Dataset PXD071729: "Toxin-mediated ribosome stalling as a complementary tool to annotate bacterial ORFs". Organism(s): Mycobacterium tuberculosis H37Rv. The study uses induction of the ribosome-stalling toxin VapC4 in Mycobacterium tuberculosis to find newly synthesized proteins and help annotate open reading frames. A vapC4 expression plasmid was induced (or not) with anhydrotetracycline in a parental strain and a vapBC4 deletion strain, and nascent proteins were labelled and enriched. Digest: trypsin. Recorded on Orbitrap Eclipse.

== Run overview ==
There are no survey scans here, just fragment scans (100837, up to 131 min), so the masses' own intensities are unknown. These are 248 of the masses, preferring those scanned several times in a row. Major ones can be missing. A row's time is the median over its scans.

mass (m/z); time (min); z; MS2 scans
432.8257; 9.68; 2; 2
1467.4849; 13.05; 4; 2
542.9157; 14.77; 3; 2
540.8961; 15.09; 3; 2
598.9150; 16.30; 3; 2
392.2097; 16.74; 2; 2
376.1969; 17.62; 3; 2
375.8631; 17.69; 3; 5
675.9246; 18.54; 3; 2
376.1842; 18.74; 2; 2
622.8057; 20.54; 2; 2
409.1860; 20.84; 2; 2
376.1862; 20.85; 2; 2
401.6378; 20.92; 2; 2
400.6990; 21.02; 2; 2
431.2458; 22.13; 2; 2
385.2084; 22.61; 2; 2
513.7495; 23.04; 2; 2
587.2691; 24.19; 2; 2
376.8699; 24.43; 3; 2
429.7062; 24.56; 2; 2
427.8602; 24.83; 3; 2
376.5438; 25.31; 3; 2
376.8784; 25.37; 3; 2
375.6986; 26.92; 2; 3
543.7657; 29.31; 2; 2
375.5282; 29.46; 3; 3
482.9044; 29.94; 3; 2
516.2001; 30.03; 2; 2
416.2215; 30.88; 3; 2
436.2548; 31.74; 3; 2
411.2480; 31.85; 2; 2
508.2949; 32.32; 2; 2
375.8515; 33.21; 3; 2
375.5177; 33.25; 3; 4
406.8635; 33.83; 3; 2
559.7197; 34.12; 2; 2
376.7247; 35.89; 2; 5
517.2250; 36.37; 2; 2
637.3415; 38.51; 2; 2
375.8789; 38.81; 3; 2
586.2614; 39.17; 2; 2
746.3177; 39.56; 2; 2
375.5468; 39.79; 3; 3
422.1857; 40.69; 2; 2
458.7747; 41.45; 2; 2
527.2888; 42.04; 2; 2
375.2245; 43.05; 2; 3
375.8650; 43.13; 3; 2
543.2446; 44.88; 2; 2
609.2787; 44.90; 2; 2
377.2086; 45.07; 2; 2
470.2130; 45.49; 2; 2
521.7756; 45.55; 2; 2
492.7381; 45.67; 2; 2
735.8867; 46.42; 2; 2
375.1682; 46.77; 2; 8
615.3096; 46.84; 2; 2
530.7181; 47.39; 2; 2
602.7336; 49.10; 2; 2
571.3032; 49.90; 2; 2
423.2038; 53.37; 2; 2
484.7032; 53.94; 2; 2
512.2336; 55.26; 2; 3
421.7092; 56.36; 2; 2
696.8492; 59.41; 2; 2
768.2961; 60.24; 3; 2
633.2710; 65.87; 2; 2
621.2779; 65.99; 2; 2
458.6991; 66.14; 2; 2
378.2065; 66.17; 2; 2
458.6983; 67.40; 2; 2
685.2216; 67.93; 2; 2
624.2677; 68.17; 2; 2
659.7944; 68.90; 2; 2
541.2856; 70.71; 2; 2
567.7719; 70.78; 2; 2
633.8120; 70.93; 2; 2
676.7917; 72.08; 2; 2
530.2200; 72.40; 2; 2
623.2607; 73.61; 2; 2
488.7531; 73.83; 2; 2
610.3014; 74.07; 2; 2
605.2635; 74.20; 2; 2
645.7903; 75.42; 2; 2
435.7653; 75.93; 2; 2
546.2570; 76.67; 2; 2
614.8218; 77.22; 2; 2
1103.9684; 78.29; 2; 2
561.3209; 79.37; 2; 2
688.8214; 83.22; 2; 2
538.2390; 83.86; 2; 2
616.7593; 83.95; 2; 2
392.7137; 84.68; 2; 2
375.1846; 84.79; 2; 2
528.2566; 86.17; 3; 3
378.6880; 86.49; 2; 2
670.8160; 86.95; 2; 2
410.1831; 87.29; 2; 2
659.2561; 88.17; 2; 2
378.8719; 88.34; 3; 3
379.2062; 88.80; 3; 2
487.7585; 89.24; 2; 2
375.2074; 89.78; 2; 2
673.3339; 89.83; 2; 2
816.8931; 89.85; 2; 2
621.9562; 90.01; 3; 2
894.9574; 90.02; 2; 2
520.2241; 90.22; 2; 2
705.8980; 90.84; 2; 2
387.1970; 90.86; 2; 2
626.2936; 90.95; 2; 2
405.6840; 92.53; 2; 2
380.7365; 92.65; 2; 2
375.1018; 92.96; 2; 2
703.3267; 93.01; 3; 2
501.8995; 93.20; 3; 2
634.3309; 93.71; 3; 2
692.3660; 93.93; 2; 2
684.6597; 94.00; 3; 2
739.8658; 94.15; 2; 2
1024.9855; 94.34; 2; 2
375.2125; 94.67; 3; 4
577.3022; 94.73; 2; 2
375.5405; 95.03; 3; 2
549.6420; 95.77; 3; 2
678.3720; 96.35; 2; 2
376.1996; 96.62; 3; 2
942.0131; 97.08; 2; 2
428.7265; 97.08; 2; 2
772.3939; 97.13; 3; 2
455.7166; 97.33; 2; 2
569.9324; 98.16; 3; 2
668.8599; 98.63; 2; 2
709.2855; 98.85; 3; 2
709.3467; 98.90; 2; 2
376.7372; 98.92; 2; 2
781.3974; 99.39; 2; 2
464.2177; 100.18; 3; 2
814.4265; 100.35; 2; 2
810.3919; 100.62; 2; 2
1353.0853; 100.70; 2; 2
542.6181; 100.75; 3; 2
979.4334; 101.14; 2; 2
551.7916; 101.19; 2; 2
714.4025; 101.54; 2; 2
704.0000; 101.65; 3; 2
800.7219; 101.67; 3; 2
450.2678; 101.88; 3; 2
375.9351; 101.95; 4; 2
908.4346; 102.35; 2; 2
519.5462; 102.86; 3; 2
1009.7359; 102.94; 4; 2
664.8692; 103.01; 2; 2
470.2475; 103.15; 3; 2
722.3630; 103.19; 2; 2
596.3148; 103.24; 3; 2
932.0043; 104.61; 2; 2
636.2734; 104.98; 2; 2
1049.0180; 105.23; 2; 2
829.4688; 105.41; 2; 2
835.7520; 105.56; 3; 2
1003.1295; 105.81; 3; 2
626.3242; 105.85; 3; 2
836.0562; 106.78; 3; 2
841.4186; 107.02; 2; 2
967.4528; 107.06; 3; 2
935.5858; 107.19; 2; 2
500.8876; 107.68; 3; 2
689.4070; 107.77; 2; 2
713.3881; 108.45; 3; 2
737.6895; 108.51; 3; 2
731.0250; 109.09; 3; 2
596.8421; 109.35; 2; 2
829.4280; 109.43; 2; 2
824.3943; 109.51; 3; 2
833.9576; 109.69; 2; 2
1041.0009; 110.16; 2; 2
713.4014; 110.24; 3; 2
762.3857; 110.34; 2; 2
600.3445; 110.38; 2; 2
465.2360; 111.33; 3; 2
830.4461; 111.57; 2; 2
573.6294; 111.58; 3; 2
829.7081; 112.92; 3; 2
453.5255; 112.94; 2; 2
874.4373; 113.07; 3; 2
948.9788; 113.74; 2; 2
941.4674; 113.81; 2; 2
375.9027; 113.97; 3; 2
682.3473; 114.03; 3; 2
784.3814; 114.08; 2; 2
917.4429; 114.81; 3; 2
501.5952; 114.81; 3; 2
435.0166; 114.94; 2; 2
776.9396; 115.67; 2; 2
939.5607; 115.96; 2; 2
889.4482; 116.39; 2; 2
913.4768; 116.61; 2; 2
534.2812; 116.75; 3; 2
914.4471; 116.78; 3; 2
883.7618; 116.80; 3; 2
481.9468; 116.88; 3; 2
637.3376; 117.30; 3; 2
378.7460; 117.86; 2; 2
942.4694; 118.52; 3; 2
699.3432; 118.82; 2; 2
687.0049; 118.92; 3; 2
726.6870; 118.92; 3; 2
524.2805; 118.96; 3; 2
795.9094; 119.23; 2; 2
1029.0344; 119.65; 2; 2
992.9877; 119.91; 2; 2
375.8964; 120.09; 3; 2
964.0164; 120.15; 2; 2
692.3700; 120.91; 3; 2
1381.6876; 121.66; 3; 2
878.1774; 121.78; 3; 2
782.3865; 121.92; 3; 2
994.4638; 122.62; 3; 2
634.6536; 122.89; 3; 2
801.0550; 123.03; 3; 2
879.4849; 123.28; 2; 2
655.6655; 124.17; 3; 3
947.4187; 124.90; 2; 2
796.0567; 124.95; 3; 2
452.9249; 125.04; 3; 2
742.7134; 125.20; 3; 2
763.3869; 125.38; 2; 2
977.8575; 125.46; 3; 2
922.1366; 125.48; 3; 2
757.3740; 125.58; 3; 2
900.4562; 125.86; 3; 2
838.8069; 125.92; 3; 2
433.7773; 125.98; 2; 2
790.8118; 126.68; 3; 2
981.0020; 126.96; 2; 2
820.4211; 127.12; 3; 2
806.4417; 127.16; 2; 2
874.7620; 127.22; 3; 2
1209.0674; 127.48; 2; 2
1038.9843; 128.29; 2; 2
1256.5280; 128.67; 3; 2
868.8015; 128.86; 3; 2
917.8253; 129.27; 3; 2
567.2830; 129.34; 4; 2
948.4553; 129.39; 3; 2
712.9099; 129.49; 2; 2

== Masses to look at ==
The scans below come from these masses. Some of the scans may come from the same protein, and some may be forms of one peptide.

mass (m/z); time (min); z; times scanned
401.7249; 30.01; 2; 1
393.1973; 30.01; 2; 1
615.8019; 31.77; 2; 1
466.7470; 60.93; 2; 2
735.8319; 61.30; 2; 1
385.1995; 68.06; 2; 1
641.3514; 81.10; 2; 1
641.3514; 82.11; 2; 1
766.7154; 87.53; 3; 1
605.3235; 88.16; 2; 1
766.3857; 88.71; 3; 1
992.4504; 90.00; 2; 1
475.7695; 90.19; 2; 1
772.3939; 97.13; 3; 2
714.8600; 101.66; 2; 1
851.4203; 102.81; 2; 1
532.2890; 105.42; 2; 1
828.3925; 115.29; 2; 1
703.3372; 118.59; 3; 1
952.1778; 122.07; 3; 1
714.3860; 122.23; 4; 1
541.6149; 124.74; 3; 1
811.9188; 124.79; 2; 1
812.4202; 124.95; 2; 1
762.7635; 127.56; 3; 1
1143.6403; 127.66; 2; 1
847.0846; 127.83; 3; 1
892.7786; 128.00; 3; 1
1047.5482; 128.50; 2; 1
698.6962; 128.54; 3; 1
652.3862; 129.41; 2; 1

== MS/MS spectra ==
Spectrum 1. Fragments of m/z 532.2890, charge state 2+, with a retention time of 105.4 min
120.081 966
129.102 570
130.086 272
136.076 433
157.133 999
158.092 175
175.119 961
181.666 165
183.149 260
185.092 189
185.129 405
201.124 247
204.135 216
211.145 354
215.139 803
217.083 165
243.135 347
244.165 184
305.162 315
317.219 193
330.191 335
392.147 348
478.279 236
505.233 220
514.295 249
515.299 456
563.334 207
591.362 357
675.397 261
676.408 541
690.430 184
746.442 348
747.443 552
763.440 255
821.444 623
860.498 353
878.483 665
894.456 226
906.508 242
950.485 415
Annotated peaks: 120.081 immonium F; 215.139 a2+; 821.444 y7+; 129.102 y1-H2O+; 950.485 y8+; 392.147 internal-FED; 243.135 b2+; 130.086 y1-NH3+; 505.233 internal-FEDL; 204.135 y2+; 317.219 y3+
Top hit: IEFEDLIGK 99%

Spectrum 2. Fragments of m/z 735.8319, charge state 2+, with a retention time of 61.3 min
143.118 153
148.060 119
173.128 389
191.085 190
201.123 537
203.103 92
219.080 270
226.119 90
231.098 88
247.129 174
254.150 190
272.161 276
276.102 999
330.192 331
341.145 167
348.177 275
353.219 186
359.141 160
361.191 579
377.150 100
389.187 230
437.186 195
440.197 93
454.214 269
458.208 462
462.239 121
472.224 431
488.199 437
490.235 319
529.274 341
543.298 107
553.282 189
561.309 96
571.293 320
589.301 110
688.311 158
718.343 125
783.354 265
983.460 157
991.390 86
Annotated peaks: 488.199 y5+; 783.354 y8+; 341.145 b3-NH3+; 688.311 b6+; 983.460 b9+; 148.060 y1+; 226.119 b2-NH3+
Top hit: KNDMQAPPTPGADE 60%

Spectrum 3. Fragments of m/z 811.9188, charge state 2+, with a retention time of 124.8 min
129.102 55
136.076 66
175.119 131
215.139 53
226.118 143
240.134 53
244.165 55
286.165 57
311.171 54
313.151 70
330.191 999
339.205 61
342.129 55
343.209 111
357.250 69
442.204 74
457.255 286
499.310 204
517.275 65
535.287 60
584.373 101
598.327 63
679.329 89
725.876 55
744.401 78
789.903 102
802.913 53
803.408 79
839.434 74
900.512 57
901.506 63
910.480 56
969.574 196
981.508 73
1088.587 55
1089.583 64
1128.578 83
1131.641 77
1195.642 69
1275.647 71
Annotated peaks: 499.310 y4+; 175.119 y1+; 343.209 y3+; 1128.578 y10-NH3+; 803.408 parent-NH3++; 839.434 y7-NH3+; 981.508 y9-NH3+; 1275.647 y11-NH3+; 313.151 b4-H2O+; 910.480 y8-NH3+; 725.876 y13++; 802.913 parent-H2O++
Top hit: TASAFFAAELDRPAR 90%

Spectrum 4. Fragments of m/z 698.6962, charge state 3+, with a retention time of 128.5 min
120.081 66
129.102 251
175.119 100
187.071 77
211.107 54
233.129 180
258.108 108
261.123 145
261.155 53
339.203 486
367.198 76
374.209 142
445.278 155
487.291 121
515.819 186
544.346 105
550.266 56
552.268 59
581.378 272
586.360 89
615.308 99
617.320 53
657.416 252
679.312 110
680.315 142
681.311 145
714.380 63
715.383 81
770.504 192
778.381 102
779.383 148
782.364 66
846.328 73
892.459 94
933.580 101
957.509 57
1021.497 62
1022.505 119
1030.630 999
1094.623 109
Annotated peaks: 581.378 y5+; 1094.623 y10+; 175.119 y1+; 120.081 immonium F; 782.364 b6+
Top hit: FM[Oxidation]PNYLFAPDSTLPVIPR 60%
Likely co-fragmented peptide: ADAVDDEELLELVEM[Oxidation]EVR (3+), giving 187.071 b2+; 258.108 b3+; 550.266 y4+; 679.312 y5+; 778.381 y6+

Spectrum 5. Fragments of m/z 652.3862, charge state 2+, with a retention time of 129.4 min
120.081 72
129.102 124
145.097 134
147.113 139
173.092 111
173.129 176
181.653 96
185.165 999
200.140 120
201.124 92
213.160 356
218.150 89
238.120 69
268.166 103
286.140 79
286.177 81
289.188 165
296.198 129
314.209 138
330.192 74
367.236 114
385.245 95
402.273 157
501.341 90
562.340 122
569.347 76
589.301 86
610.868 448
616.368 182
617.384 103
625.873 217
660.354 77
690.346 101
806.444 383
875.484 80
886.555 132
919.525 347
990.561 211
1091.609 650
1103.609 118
Annotated peaks: 185.165 a2+; 1091.609 y10+; 806.444 y7+; 213.160 b2+; 919.525 y8+; 990.561 y9+; 616.368 y6+; 289.188 y3+; 402.273 y4+; 147.113 y1+; 314.209 b3+; 145.097 internal-TA-CO; 296.198 b3-H2O+; 129.102 y1-H2O+; 200.140 y2-H2O+; 367.236 b4-H2O+; 173.092 internal-TA; 268.166 internal-ITA-H2O; 385.245 b4+; 201.124 y2-NH3+; 501.341 y5+; 218.150 y2+; 286.177 internal-ITA
Top hit: VITALW[Trp->Kynurenin]DVIAAK 90%

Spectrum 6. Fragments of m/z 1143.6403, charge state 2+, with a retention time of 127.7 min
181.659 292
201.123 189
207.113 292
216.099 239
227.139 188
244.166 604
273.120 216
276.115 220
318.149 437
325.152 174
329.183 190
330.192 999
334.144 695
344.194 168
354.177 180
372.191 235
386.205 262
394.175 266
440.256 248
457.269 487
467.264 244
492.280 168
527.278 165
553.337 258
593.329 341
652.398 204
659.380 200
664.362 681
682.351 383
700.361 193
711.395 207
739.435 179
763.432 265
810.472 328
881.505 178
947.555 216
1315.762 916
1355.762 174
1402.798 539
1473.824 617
Annotated peaks: 1315.762 y13+; 664.362 y6+; 1473.824 y15+; 244.166 y2+; 1402.798 y14+; 682.351 b8-H2O+; 593.329 y5+; 763.432 y7+; 386.205 b4+; 553.337 internal-PTGLAL; 467.264 b5-H2O+; 216.099 internal-SQ; 372.191 internal-SQGV; 273.120 internal-SQG; 947.555 y9+; 700.361 b8+; 329.183 b3+; 201.123 b2+; 227.139 y2-NH3+; 492.280 y4+
Top hit: LSQGVGSAIASPTGLALVATTFPK 99%

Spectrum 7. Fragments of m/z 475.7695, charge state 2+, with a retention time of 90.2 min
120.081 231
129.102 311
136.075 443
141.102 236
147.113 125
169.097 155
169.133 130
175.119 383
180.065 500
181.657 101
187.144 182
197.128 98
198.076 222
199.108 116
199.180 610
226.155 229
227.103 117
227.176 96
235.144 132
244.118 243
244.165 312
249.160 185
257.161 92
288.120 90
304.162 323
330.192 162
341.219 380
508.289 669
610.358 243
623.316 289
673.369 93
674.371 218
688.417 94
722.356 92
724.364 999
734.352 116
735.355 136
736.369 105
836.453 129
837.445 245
Annotated peaks: 724.364 y6+; 508.289 y4+; 199.180 a2+; 136.075 immonium Y; 175.119 y1+; 623.316 y5+; 837.445 y7+; 227.176 b2+; 257.161 y2-NH3+; 288.120 internal-TDA
Top hit: LLTDAYVR 99%

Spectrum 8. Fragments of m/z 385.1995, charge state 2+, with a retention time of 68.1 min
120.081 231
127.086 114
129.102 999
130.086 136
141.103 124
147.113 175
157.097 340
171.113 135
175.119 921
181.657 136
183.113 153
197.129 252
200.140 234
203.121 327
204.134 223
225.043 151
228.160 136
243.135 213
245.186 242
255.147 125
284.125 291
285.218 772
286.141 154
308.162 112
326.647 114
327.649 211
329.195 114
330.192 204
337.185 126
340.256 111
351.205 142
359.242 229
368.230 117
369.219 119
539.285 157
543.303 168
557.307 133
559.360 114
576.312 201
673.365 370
Annotated peaks: 129.102 y1-H2O+; 203.121 a2+; 120.081 immonium F; 204.134 y2+; 147.113 y1+; 539.285 y5+; 351.205 y3+; 130.086 y1-NH3+
Top hit: MVSTFGK 90%

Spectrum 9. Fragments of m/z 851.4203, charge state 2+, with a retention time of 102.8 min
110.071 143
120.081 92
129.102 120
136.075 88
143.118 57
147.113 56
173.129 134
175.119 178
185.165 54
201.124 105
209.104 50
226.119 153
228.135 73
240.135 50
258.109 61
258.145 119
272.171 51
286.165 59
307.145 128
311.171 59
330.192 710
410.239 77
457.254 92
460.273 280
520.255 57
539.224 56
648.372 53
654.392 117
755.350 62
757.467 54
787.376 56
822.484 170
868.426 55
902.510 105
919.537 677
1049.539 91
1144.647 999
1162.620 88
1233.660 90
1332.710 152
Annotated peaks: 110.071 immonium H; 307.145 y2+; 129.102 y1-H2O+; 120.081 immonium F; 755.350 b8+; 258.109 b3+; 520.255 y4+; 147.113 y1+; 868.426 b9+
Top hit: GAEAFHAALNTVNVC[Carbamidomethyl]K 90%
Likely co-fragmented peptide: TVGLGMPQPPAPTLAPR (2+), giving 175.119 y1+; 201.124 b2+; 258.145 b3+; 272.171 y2+; 654.392 y6+; 822.484 y8+; 919.537 y9+; 1144.647 y11+; 1332.710 y13+

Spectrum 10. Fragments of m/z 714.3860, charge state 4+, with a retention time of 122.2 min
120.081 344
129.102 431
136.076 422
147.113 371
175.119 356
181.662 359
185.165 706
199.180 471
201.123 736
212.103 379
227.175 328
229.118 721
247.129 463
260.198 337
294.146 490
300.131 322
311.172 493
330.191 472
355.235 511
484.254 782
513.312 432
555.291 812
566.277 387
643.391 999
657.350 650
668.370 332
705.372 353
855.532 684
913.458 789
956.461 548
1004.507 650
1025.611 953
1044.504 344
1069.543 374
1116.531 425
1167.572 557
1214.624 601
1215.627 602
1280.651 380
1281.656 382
Annotated peaks: 643.391 y6+; 1025.611 y10+; 355.235 b4+; 199.180 a2+; 513.312 y10++; 175.119 y1+; 227.175 b2+
Top hit: ILAGLPDQRPDEGQGGPGAPTLAGLQVAR 60%

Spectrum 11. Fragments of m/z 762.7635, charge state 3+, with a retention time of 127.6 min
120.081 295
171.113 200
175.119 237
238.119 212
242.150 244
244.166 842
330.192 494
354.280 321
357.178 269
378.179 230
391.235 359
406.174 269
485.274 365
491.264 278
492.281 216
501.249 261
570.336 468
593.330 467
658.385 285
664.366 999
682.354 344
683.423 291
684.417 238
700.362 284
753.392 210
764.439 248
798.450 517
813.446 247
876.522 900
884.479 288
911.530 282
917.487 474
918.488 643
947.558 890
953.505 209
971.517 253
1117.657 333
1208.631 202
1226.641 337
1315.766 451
Same neutral mass as scan 6, at another charge and at about the same time. Shared peaks include that scan's b8+, y2+, y4+, y5+, y6+, y9+ and y13+.
Annotated peaks: 664.366 y6+; 876.522 y8+; 947.558 y9+; 244.166 y2+; 593.330 y5+; 1315.766 y13+; 485.274 b5+; 391.235 y3+; 682.354 b8-H2O+; 1226.641 b14+; 1117.657 y11+; 120.081 immonium F; 884.479 b10+; 658.385 y13++; 700.362 b8+; 357.178 internal-ASPT; 971.517 b11+; 813.446 b9+; 242.150 internal-GLA; 492.281 y4+; 953.505 b11-H2O+; 1208.631 b14-H2O+; 171.113 internal-GL
Top hit: LSQGVGSAIASPTGLALVATTFPK 99%

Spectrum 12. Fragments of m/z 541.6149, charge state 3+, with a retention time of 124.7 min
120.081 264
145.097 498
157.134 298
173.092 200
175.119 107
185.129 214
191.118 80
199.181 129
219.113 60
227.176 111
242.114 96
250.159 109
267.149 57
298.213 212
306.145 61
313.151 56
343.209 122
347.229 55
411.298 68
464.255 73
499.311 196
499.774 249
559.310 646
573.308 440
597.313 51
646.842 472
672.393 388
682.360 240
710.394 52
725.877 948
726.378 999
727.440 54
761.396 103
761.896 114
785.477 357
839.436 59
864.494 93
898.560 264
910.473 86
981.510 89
Same neutral mass as scan 3, in a different charge state and at about the same time. Shared peaks include that scan's y1+, y3+, y4+ and y13++.
Annotated peaks: 726.378 y13++ 13C; 725.877 y13++; 145.097 a2+; 646.842 y11++; 573.308 y10++; 120.081 immonium F; 499.774 y9++; 682.360 y12++; 173.092 b2+; 499.311 y4+; 343.209 y3+; 761.896 y14++ 13C; 250.159 y4++; 175.119 y1+; 761.396 y14++; 242.114 b3-H2O+; 981.510 y9-NH3+; 910.473 y8-NH3+; 191.118 internal-AF-CO; 464.255 y8++; 306.145 internal-SAF; 219.113 internal-AF; 839.436 y7-NH3+; 313.151 b4-H2O+; 710.394 y6-NH3+; 597.313 y5-NH3+
Top hit: TASAFFAAELDRPAR 99%
Likely co-fragmented peptide: ALLLIPDSIK (2+), giving 185.129 b2+; 298.213 b3+; 347.229 y3+; 411.298 b4+; 559.310 y5+; 672.393 y6+; 785.477 y7+; 898.560 y8+

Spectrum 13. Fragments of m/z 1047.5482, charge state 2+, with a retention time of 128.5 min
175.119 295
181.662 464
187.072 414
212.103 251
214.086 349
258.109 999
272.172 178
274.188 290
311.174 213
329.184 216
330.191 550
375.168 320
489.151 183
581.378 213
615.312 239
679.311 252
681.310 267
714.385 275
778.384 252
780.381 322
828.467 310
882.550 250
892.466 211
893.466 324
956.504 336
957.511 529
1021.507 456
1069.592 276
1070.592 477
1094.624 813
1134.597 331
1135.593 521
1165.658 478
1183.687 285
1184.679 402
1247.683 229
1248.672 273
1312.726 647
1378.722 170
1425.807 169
Annotated peaks: 1094.624 y10+; 1312.726 y12+; 1165.658 y11+; 375.168 internal-PNY; 175.119 y1+; 882.550 y8+; 581.378 y5+; 272.172 y2+; 1425.807 y13+
Top hit: FM[Oxidation]PNYLFAPDSTLPVIPR 90%

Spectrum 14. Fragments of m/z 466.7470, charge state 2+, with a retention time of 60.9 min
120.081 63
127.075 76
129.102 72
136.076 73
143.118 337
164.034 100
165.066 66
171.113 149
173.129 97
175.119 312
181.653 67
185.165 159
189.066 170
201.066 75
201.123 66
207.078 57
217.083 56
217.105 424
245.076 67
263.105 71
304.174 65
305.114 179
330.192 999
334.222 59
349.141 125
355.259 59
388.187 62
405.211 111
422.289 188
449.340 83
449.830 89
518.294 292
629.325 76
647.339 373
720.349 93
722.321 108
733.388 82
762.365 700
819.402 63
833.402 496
Annotated peaks: 762.365 y6+; 833.402 y7+; 647.339 y5+; 143.118 a2+; 175.119 y1+; 171.113 b2+; 629.325 y5-H2O+; 304.174 y2-H2O+; 120.081 immonium F
Top hit: VADPIDFR 70%

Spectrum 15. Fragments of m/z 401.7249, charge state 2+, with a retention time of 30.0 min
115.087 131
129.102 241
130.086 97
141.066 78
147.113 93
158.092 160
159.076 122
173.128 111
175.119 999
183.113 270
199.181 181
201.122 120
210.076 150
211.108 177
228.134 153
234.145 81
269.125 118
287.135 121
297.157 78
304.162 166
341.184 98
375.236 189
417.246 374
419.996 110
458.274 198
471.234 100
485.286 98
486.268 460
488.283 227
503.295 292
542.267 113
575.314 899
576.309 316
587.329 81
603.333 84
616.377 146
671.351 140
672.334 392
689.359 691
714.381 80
Annotated peaks: 175.119 y1+; 575.314 y5+; 689.359 y6+; 672.334 y6-NH3+; 417.246 y3+; 488.283 y4+; 211.108 b2-NH3+; 304.162 y2+; 158.092 y1-NH3+; 228.134 b2+; 671.351 y6-H2O+; 159.076 internal-SA; 287.135 y2-NH3+; 297.157 b3-H2O+; 141.066 internal-SA-H2O
Top hit: LNSAIER 99%

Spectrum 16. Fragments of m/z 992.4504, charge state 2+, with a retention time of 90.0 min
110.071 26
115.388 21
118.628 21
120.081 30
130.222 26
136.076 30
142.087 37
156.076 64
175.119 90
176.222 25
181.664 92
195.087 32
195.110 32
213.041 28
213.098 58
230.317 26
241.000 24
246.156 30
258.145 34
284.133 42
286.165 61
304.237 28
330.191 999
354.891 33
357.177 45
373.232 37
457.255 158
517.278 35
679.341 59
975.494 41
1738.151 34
Annotated peaks: no ion series assigned
Top hit: unassigned

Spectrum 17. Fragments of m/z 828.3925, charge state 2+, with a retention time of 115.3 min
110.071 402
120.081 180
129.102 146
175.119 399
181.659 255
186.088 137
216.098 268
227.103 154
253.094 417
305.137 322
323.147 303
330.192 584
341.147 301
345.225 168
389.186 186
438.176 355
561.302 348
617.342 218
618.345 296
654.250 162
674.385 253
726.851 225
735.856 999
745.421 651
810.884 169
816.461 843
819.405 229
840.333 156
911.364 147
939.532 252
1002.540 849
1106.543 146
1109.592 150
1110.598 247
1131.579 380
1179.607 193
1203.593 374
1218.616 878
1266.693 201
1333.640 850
Annotated peaks: 735.856 y13++; 1218.616 y11+; 1333.640 y12+; 1002.540 y9+; 816.461 y8+; 745.421 y7+; 253.094 internal-HD; 110.071 immonium H; 175.119 y1+; 1131.579 y10+; 438.176 b4+; 561.302 y5+; 305.137 b3-H2O+; 323.147 b3+; 674.385 y6+; 726.851 y13-H2O++; 345.225 y3+; 654.250 b6+; 840.333 b7+; 911.364 b8+; 186.088 b2+
Top hit: GQHDSEWAAISEVAR 99%

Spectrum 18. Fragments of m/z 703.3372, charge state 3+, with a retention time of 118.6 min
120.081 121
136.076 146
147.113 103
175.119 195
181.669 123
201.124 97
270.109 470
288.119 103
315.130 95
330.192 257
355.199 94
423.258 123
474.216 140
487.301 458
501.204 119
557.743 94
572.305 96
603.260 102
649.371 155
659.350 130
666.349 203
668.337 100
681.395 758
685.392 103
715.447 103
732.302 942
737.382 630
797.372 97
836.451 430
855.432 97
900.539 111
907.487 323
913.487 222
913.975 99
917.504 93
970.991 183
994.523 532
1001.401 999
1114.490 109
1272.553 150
Annotated peaks: 1001.401 b9+; 732.302 b6+; 737.382 y6+; 994.523 y9+; 270.109 internal-PGD; 836.451 y7+; 907.487 y8+; 666.349 y5+; 1272.553 b12+; 136.076 immonium Y; 474.216 b4+; 423.258 y3+; 501.204 b9++; 1114.490 b10+; 147.113 y1+; 603.260 b5+; 201.124 internal-LS; 315.130 internal-AQD; 557.743 b10++
Top hit: MRADEEPGDLSAVAQDYLK 99%

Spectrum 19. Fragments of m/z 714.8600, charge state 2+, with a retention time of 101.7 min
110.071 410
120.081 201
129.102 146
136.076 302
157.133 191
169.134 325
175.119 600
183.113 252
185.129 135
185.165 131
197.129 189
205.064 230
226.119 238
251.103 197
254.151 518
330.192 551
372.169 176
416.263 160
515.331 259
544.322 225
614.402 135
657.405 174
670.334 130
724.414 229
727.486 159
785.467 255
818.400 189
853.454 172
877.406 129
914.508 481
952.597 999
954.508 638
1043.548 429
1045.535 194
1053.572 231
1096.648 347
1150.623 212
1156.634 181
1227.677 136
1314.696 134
Annotated peaks: 954.508 y8+; 175.119 y1+; 110.071 immonium H; 136.076 immonium Y; 1053.572 y9+; 724.414 y6+; 1150.623 y10+; 251.103 a2+; 853.454 y7+
Top hit: DYPVTEADILHR 99%

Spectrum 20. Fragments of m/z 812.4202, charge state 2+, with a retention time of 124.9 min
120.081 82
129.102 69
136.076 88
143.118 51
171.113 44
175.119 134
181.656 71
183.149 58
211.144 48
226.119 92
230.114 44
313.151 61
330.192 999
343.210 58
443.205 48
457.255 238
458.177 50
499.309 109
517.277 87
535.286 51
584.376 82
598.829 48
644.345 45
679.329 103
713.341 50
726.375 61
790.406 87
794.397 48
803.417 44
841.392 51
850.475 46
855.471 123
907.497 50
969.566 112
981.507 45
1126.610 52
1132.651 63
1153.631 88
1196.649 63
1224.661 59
Annotated peaks: 175.119 y1+; 499.309 y4+; 120.081 immonium F; 313.151 b4-H2O+; 343.210 y3+; 981.507 y9-NH3+; 803.417 parent-NH3++
Top hit: TASAFFAAELDRPAR via the M+1 peak 60%

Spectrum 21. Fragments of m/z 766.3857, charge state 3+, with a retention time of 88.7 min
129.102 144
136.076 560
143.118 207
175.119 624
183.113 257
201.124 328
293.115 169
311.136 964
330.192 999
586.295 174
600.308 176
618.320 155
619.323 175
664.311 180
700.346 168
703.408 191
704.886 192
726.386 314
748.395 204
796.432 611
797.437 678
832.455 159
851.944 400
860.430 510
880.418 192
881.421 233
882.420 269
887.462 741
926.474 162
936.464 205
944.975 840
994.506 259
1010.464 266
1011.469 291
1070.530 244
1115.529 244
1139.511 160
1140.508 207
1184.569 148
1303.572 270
Annotated peaks: no ion series assigned
Top hit: no peptide assigned

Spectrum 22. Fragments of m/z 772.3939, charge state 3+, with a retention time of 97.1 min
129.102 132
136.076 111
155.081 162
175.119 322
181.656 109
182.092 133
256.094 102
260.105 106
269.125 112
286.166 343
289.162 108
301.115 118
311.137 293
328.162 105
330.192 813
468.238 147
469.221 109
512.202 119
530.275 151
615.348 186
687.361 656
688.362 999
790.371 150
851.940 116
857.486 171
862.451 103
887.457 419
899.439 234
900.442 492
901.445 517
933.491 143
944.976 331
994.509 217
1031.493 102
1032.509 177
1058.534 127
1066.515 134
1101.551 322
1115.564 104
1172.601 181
Annotated peaks: 887.457 y17++; 944.976 y18++; 175.119 y1+; 311.137 b3-NH3+; 994.509 b10+; 182.092 b2-H2O+; 1058.534 y20++; 851.940 y16++; 328.162 b3+
Top hit: QAQVDAGARPGTTTEESAELKR 55% / QAQVDAGARPGTTTEESAEIKR 35%

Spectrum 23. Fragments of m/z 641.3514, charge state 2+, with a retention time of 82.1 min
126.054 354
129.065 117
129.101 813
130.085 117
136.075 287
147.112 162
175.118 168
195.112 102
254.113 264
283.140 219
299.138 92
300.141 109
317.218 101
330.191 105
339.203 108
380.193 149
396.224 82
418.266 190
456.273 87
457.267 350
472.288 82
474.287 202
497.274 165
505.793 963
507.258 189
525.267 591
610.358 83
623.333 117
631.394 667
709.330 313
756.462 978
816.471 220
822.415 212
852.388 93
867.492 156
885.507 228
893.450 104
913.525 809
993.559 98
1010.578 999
Annotated peaks: 1010.578 y9+; 505.793 y9++; 913.525 y8+; 631.394 y5+; 457.267 y8++; 254.113 b2-H2O+; 816.471 y7+; 283.140 internal-PGQ; 175.118 y1+; 380.193 internal-QPPG; 195.112 internal-PP; 993.559 y9-NH3+
Top hit: [Acetyl]-TQPPGQPVFIR 99%

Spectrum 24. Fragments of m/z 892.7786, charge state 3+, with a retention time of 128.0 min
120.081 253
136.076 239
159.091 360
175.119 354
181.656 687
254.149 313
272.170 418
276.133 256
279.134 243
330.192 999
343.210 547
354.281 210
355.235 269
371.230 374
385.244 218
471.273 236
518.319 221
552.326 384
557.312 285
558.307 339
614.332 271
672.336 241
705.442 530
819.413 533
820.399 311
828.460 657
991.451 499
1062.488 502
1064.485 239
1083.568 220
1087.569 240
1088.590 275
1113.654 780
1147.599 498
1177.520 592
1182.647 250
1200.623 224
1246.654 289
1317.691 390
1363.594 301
Annotated peaks: 1177.520 y11+; 343.210 y3+; 819.413 y7+; 1062.488 y10+; 991.451 y9+; 272.170 y2+; 371.230 internal-GTLV; 159.091 immonium W; 175.119 y1+; 254.149 b3-H2O+; 1363.594 y12+; 557.312 y5+; 120.081 immonium F; 672.336 y6+; 136.076 immonium Y; 385.244 b4+
Top hit: IGTLVPGAPASYAIWDAGDFDVDAPR via the M+2 peak 90%

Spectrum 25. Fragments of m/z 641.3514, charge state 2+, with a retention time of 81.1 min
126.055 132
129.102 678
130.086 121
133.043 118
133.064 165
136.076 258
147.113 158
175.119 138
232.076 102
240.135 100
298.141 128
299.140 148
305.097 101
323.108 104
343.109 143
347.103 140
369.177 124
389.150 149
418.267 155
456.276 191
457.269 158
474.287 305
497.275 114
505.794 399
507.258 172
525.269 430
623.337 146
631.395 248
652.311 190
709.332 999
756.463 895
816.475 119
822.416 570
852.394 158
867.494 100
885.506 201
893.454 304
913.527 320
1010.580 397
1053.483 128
The same precursor as scan 23. Shared peaks include scan 23's y1+, y5+, y7+, y8+, y8++, y9+ and y9++.
Annotated peaks: 505.794 y9++; 1010.580 y9+; 913.527 y8+; 631.395 y5+; 457.269 y8++; 175.119 y1+; 369.177 b3+; 816.475 y7+
Top hit: [Acetyl]-TQPPGQPVFIR 99%
Likely co-fragmented peptide: LDC[Carbamidomethyl]ALGSATSMR (2+), giving 389.150 b3+; 652.311 y6+; 709.332 y7+; 822.416 y8+; 893.454 y9+; 1053.483 y10+

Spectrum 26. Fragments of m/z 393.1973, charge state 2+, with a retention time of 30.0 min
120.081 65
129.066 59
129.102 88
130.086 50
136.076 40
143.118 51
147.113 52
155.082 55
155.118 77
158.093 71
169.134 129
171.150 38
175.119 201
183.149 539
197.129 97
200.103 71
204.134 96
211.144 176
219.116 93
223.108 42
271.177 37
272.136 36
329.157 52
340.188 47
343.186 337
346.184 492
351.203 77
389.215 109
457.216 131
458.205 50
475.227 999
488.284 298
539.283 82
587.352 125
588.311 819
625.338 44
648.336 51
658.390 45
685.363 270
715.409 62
Relative to scan 8, this peptide measures about 16.00 Da heavier. Shared peaks include that scan's y1+, y2+, y3+ and y5+.
Annotated peaks: 204.134 y2+; 219.116 a2+; 129.102 y1-H2O+; 539.283 y5+; 351.203 y3+; 120.081 immonium F; 147.113 y1+; 130.086 y1-NH3+
Top hit: M[Oxidation]VSTFGK 90%
Likely co-fragmented peptide: VPLEGGGR (2+), giving 175.119 y1+; 197.129 b2+; 346.184 y4+; 475.227 y5+; 588.311 y6+; 685.363 y7+

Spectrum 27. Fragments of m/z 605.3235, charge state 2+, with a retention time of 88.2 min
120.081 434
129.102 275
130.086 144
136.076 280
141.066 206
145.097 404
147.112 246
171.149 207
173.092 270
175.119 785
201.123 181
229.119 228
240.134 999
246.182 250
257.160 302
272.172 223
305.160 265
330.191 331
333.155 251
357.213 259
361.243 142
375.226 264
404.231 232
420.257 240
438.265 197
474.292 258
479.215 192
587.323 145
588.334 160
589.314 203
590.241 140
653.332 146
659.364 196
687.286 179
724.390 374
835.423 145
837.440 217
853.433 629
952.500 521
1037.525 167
Annotated peaks: 240.134 b3-H2O+; 853.433 y7+; 952.500 y8+; 724.390 y6+; 136.076 immonium Y; 129.102 y1-H2O+; 375.226 y3+; 357.213 b4+; 474.292 y4+; 246.182 y2+; 147.112 y1+; 229.119 internal-VE; 141.066 b2-H2O+; 479.215 internal-VESY; 201.123 internal-TV; 835.423 b8+; 130.086 y1-NH3+
Top hit: GTVVESYVEVK 99%

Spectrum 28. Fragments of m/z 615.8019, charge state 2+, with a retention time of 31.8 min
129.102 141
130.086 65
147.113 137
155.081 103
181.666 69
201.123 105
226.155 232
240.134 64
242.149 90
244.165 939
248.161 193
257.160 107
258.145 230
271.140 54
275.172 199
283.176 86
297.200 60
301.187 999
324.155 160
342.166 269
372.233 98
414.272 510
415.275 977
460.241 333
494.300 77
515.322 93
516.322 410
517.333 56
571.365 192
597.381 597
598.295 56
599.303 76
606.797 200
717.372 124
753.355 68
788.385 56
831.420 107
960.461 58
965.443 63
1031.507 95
Annotated peaks: 460.241 y4+; 606.797 parent-H2O++; 248.161 y2+; 129.102 y1-H2O+; 147.113 y1+; 717.372 y7+; 831.420 y8+; 1031.507 y10+; 753.355 b8-H2O+; 130.086 y1-NH3+; 965.443 b10-H2O+; 960.461 y9+; 271.140 b3+
Top hit: QAAENGSLPDTK 99%

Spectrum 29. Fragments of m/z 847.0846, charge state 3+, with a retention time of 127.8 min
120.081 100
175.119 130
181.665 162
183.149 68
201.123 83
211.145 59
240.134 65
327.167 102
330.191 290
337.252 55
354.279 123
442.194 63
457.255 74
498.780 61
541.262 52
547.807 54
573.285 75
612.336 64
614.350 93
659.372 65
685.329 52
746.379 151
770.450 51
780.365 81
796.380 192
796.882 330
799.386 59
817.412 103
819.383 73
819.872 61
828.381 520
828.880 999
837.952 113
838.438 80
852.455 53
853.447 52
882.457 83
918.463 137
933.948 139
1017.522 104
Annotated peaks: 828.880 y14++ 13C; 828.381 y14++; 796.882 y14-CH4SO++ 13C; 796.380 y14-CH4SO++; 175.119 y1+; 327.167 b4-H2O+; 201.123 b2+; 573.285 b6+; 819.383 y14-H2O++; 240.134 b3-H2O+; 819.872 y14-NH3++
Top hit: LSGSIDVPLPPEEAWM[Oxidation]HASDLTR via the M+2 peak 60%

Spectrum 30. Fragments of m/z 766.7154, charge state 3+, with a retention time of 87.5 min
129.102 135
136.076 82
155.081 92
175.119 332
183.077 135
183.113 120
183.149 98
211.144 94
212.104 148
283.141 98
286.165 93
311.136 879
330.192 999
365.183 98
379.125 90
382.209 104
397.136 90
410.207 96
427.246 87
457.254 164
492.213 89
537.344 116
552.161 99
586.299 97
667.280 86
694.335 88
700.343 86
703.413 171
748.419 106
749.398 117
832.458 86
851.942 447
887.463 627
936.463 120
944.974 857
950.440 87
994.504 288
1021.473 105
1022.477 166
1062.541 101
Annotated peaks: 311.136 b3+; 944.974 y18++; 887.463 y17++; 851.942 y16++; 175.119 y1+; 994.504 y19++; 703.413 y6+; 183.077 b2+; 936.463 y18-NH3++; 382.209 a4+; 1062.541 y9+; 283.141 a3+; 410.207 b4+; 155.081 a2+; 832.458 y7+
Top hit: [Gln->pyro-Glu]-QAQVDAGARPGTTTEESAELKR 55% / [Gln->pyro-Glu]-QAQVDAGARPGTTTEESAEIKR 35%

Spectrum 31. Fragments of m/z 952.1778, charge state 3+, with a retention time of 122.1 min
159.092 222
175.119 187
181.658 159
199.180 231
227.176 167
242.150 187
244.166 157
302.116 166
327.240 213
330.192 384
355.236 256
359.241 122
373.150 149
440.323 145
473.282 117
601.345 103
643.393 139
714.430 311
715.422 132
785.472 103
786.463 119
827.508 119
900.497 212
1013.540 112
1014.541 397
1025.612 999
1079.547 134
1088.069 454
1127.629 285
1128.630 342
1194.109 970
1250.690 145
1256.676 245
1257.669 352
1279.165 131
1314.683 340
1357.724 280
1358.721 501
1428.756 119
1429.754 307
Annotated peaks: 1025.612 y10+; 1194.109 y24++; 1088.069 y22++; 1314.683 y27++; 714.430 y7+; 355.236 b4+; 199.180 a2+; 327.240 a4+; 242.150 internal-LQ; 175.119 y1+; 227.176 b2+; 643.393 y6+; 1079.547 y22-NH3++; 1279.165 y26++; 827.508 y8+; 473.282 y4+
Top hit: ILAGLPDQRPDEGQGGPGAPTLAGLQVAR 90%

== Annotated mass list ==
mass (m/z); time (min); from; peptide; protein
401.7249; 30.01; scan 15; LNSAIER; Possible 4-carboxymuconolactone decarboxylase (CMD) (I6Y4S7)
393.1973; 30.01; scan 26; M[Oxidation]VSTFGK; fadE4
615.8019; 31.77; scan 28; QAAENGSLPDTK; Possible 4-carboxymuconolactone decarboxylase (CMD) (I6Y4S7)
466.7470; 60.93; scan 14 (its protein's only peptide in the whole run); VADPIDFR (uncertain); Uncharacterized protein (A0A655A6Q8), if the peptide is right (rests on one peptide)
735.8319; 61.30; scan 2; KNDMQAPPTPGADE (uncertain); nuoE, if the peptide is right
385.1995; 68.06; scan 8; MVSTFGK; fadE4
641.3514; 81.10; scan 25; [Acetyl]-TQPPGQPVFIR; nuoE
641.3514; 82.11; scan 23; [Acetyl]-TQPPGQPVFIR; nuoE
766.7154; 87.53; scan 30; [Gln->pyro-Glu]-QAQVDAGARPGTTTEESAELKR (I or L uncertain); Rv0795 (or a close relative)
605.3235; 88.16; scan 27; GTVVESYVEVK; Rv0910
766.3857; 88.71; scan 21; unknown; -
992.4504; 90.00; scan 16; unknown; -
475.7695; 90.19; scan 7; LLTDAYVR; fadE4
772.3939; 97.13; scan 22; QAQVDAGARPGTTTEESAELKR (I or L uncertain); Rv0795 (or a close relative)
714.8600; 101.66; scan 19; DYPVTEADILHR; fadE4
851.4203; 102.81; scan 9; GAEAFHAALNTVNVC[Carbamidomethyl]K; fadE4
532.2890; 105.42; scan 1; IEFEDLIGK; plsC
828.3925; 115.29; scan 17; GQHDSEWAAISEVAR; Rv0795
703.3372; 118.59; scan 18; MRADEEPGDLSAVAQDYLK; Manganese transport regulator (A0A045JFF4)
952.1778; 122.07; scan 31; ILAGLPDQRPDEGQGGPGAPTLAGLQVAR; nuoE
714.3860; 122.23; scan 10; ILAGLPDQRPDEGQGGPGAPTLAGLQVAR (uncertain); nuoE, if the peptide is right
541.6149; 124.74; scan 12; TASAFFAAELDRPAR; Rv0795 (or a close relative)
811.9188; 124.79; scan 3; TASAFFAAELDRPAR; Rv0795 (or a close relative)
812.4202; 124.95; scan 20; TASAFFAAELDRPAR via the M+1 peak (uncertain); Rv0795 (or a close relative), if the peptide is right
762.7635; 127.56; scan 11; LSQGVGSAIASPTGLALVATTFPK; efpA
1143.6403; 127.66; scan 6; LSQGVGSAIASPTGLALVATTFPK; efpA
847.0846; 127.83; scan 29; LSGSIDVPLPPEEAWM[Oxidation]HASDLTR via the M+2 peak (uncertain); Rv0910, if the peptide is right
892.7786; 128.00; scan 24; IGTLVPGAPASYAIWDAGDFDVDAPR via the M+2 peak; Conserved protein (O53494)
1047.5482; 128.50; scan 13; FM[Oxidation]PNYLFAPDSTLPVIPR; fadE4
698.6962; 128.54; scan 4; FM[Oxidation]PNYLFAPDSTLPVIPR (uncertain); fadE4, if the peptide is right
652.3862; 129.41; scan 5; VITALW[Trp->Kynurenin]DVIAAK; fadE4

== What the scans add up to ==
- Scans 3, 12, 17, 22 and 30: 3 peptides of Insertion element IS6110 uncharacterized 12.0 kDa protein (Rv0795, P9WKH5). These scans cover residues 26-40, 56-77 and 94-108 of its 108 residues. 2 of the peptides could also come from a close relative. Scan 20 may belong here too.
- Scans 5, 7, 8, 9, 13, 19 and 26: 6 peptides of Probable acyl-CoA dehydrogenase FadE4 (fadE4, P96414). These scans cover residues 174-180, 222-249, 290-297, 340-351 and 386-403 of its 568 residues. Scan 4 may belong here too.
- Scans 15 and 28: 2 peptides of Possible 4-carboxymuconolactone decarboxylase (CMD) (Rv0771, I6Y4S7). These scans cover residues 105-111 and 118-129 of its 144 residues.
- Scans 23, 25 and 31: 2 peptides of NADH-quinone oxidoreductase subunit E (nuoE, P9WIV5). These scans cover residues 2-12 and 210-238 of its 252 residues. Scans 2 and 10 may belong here too.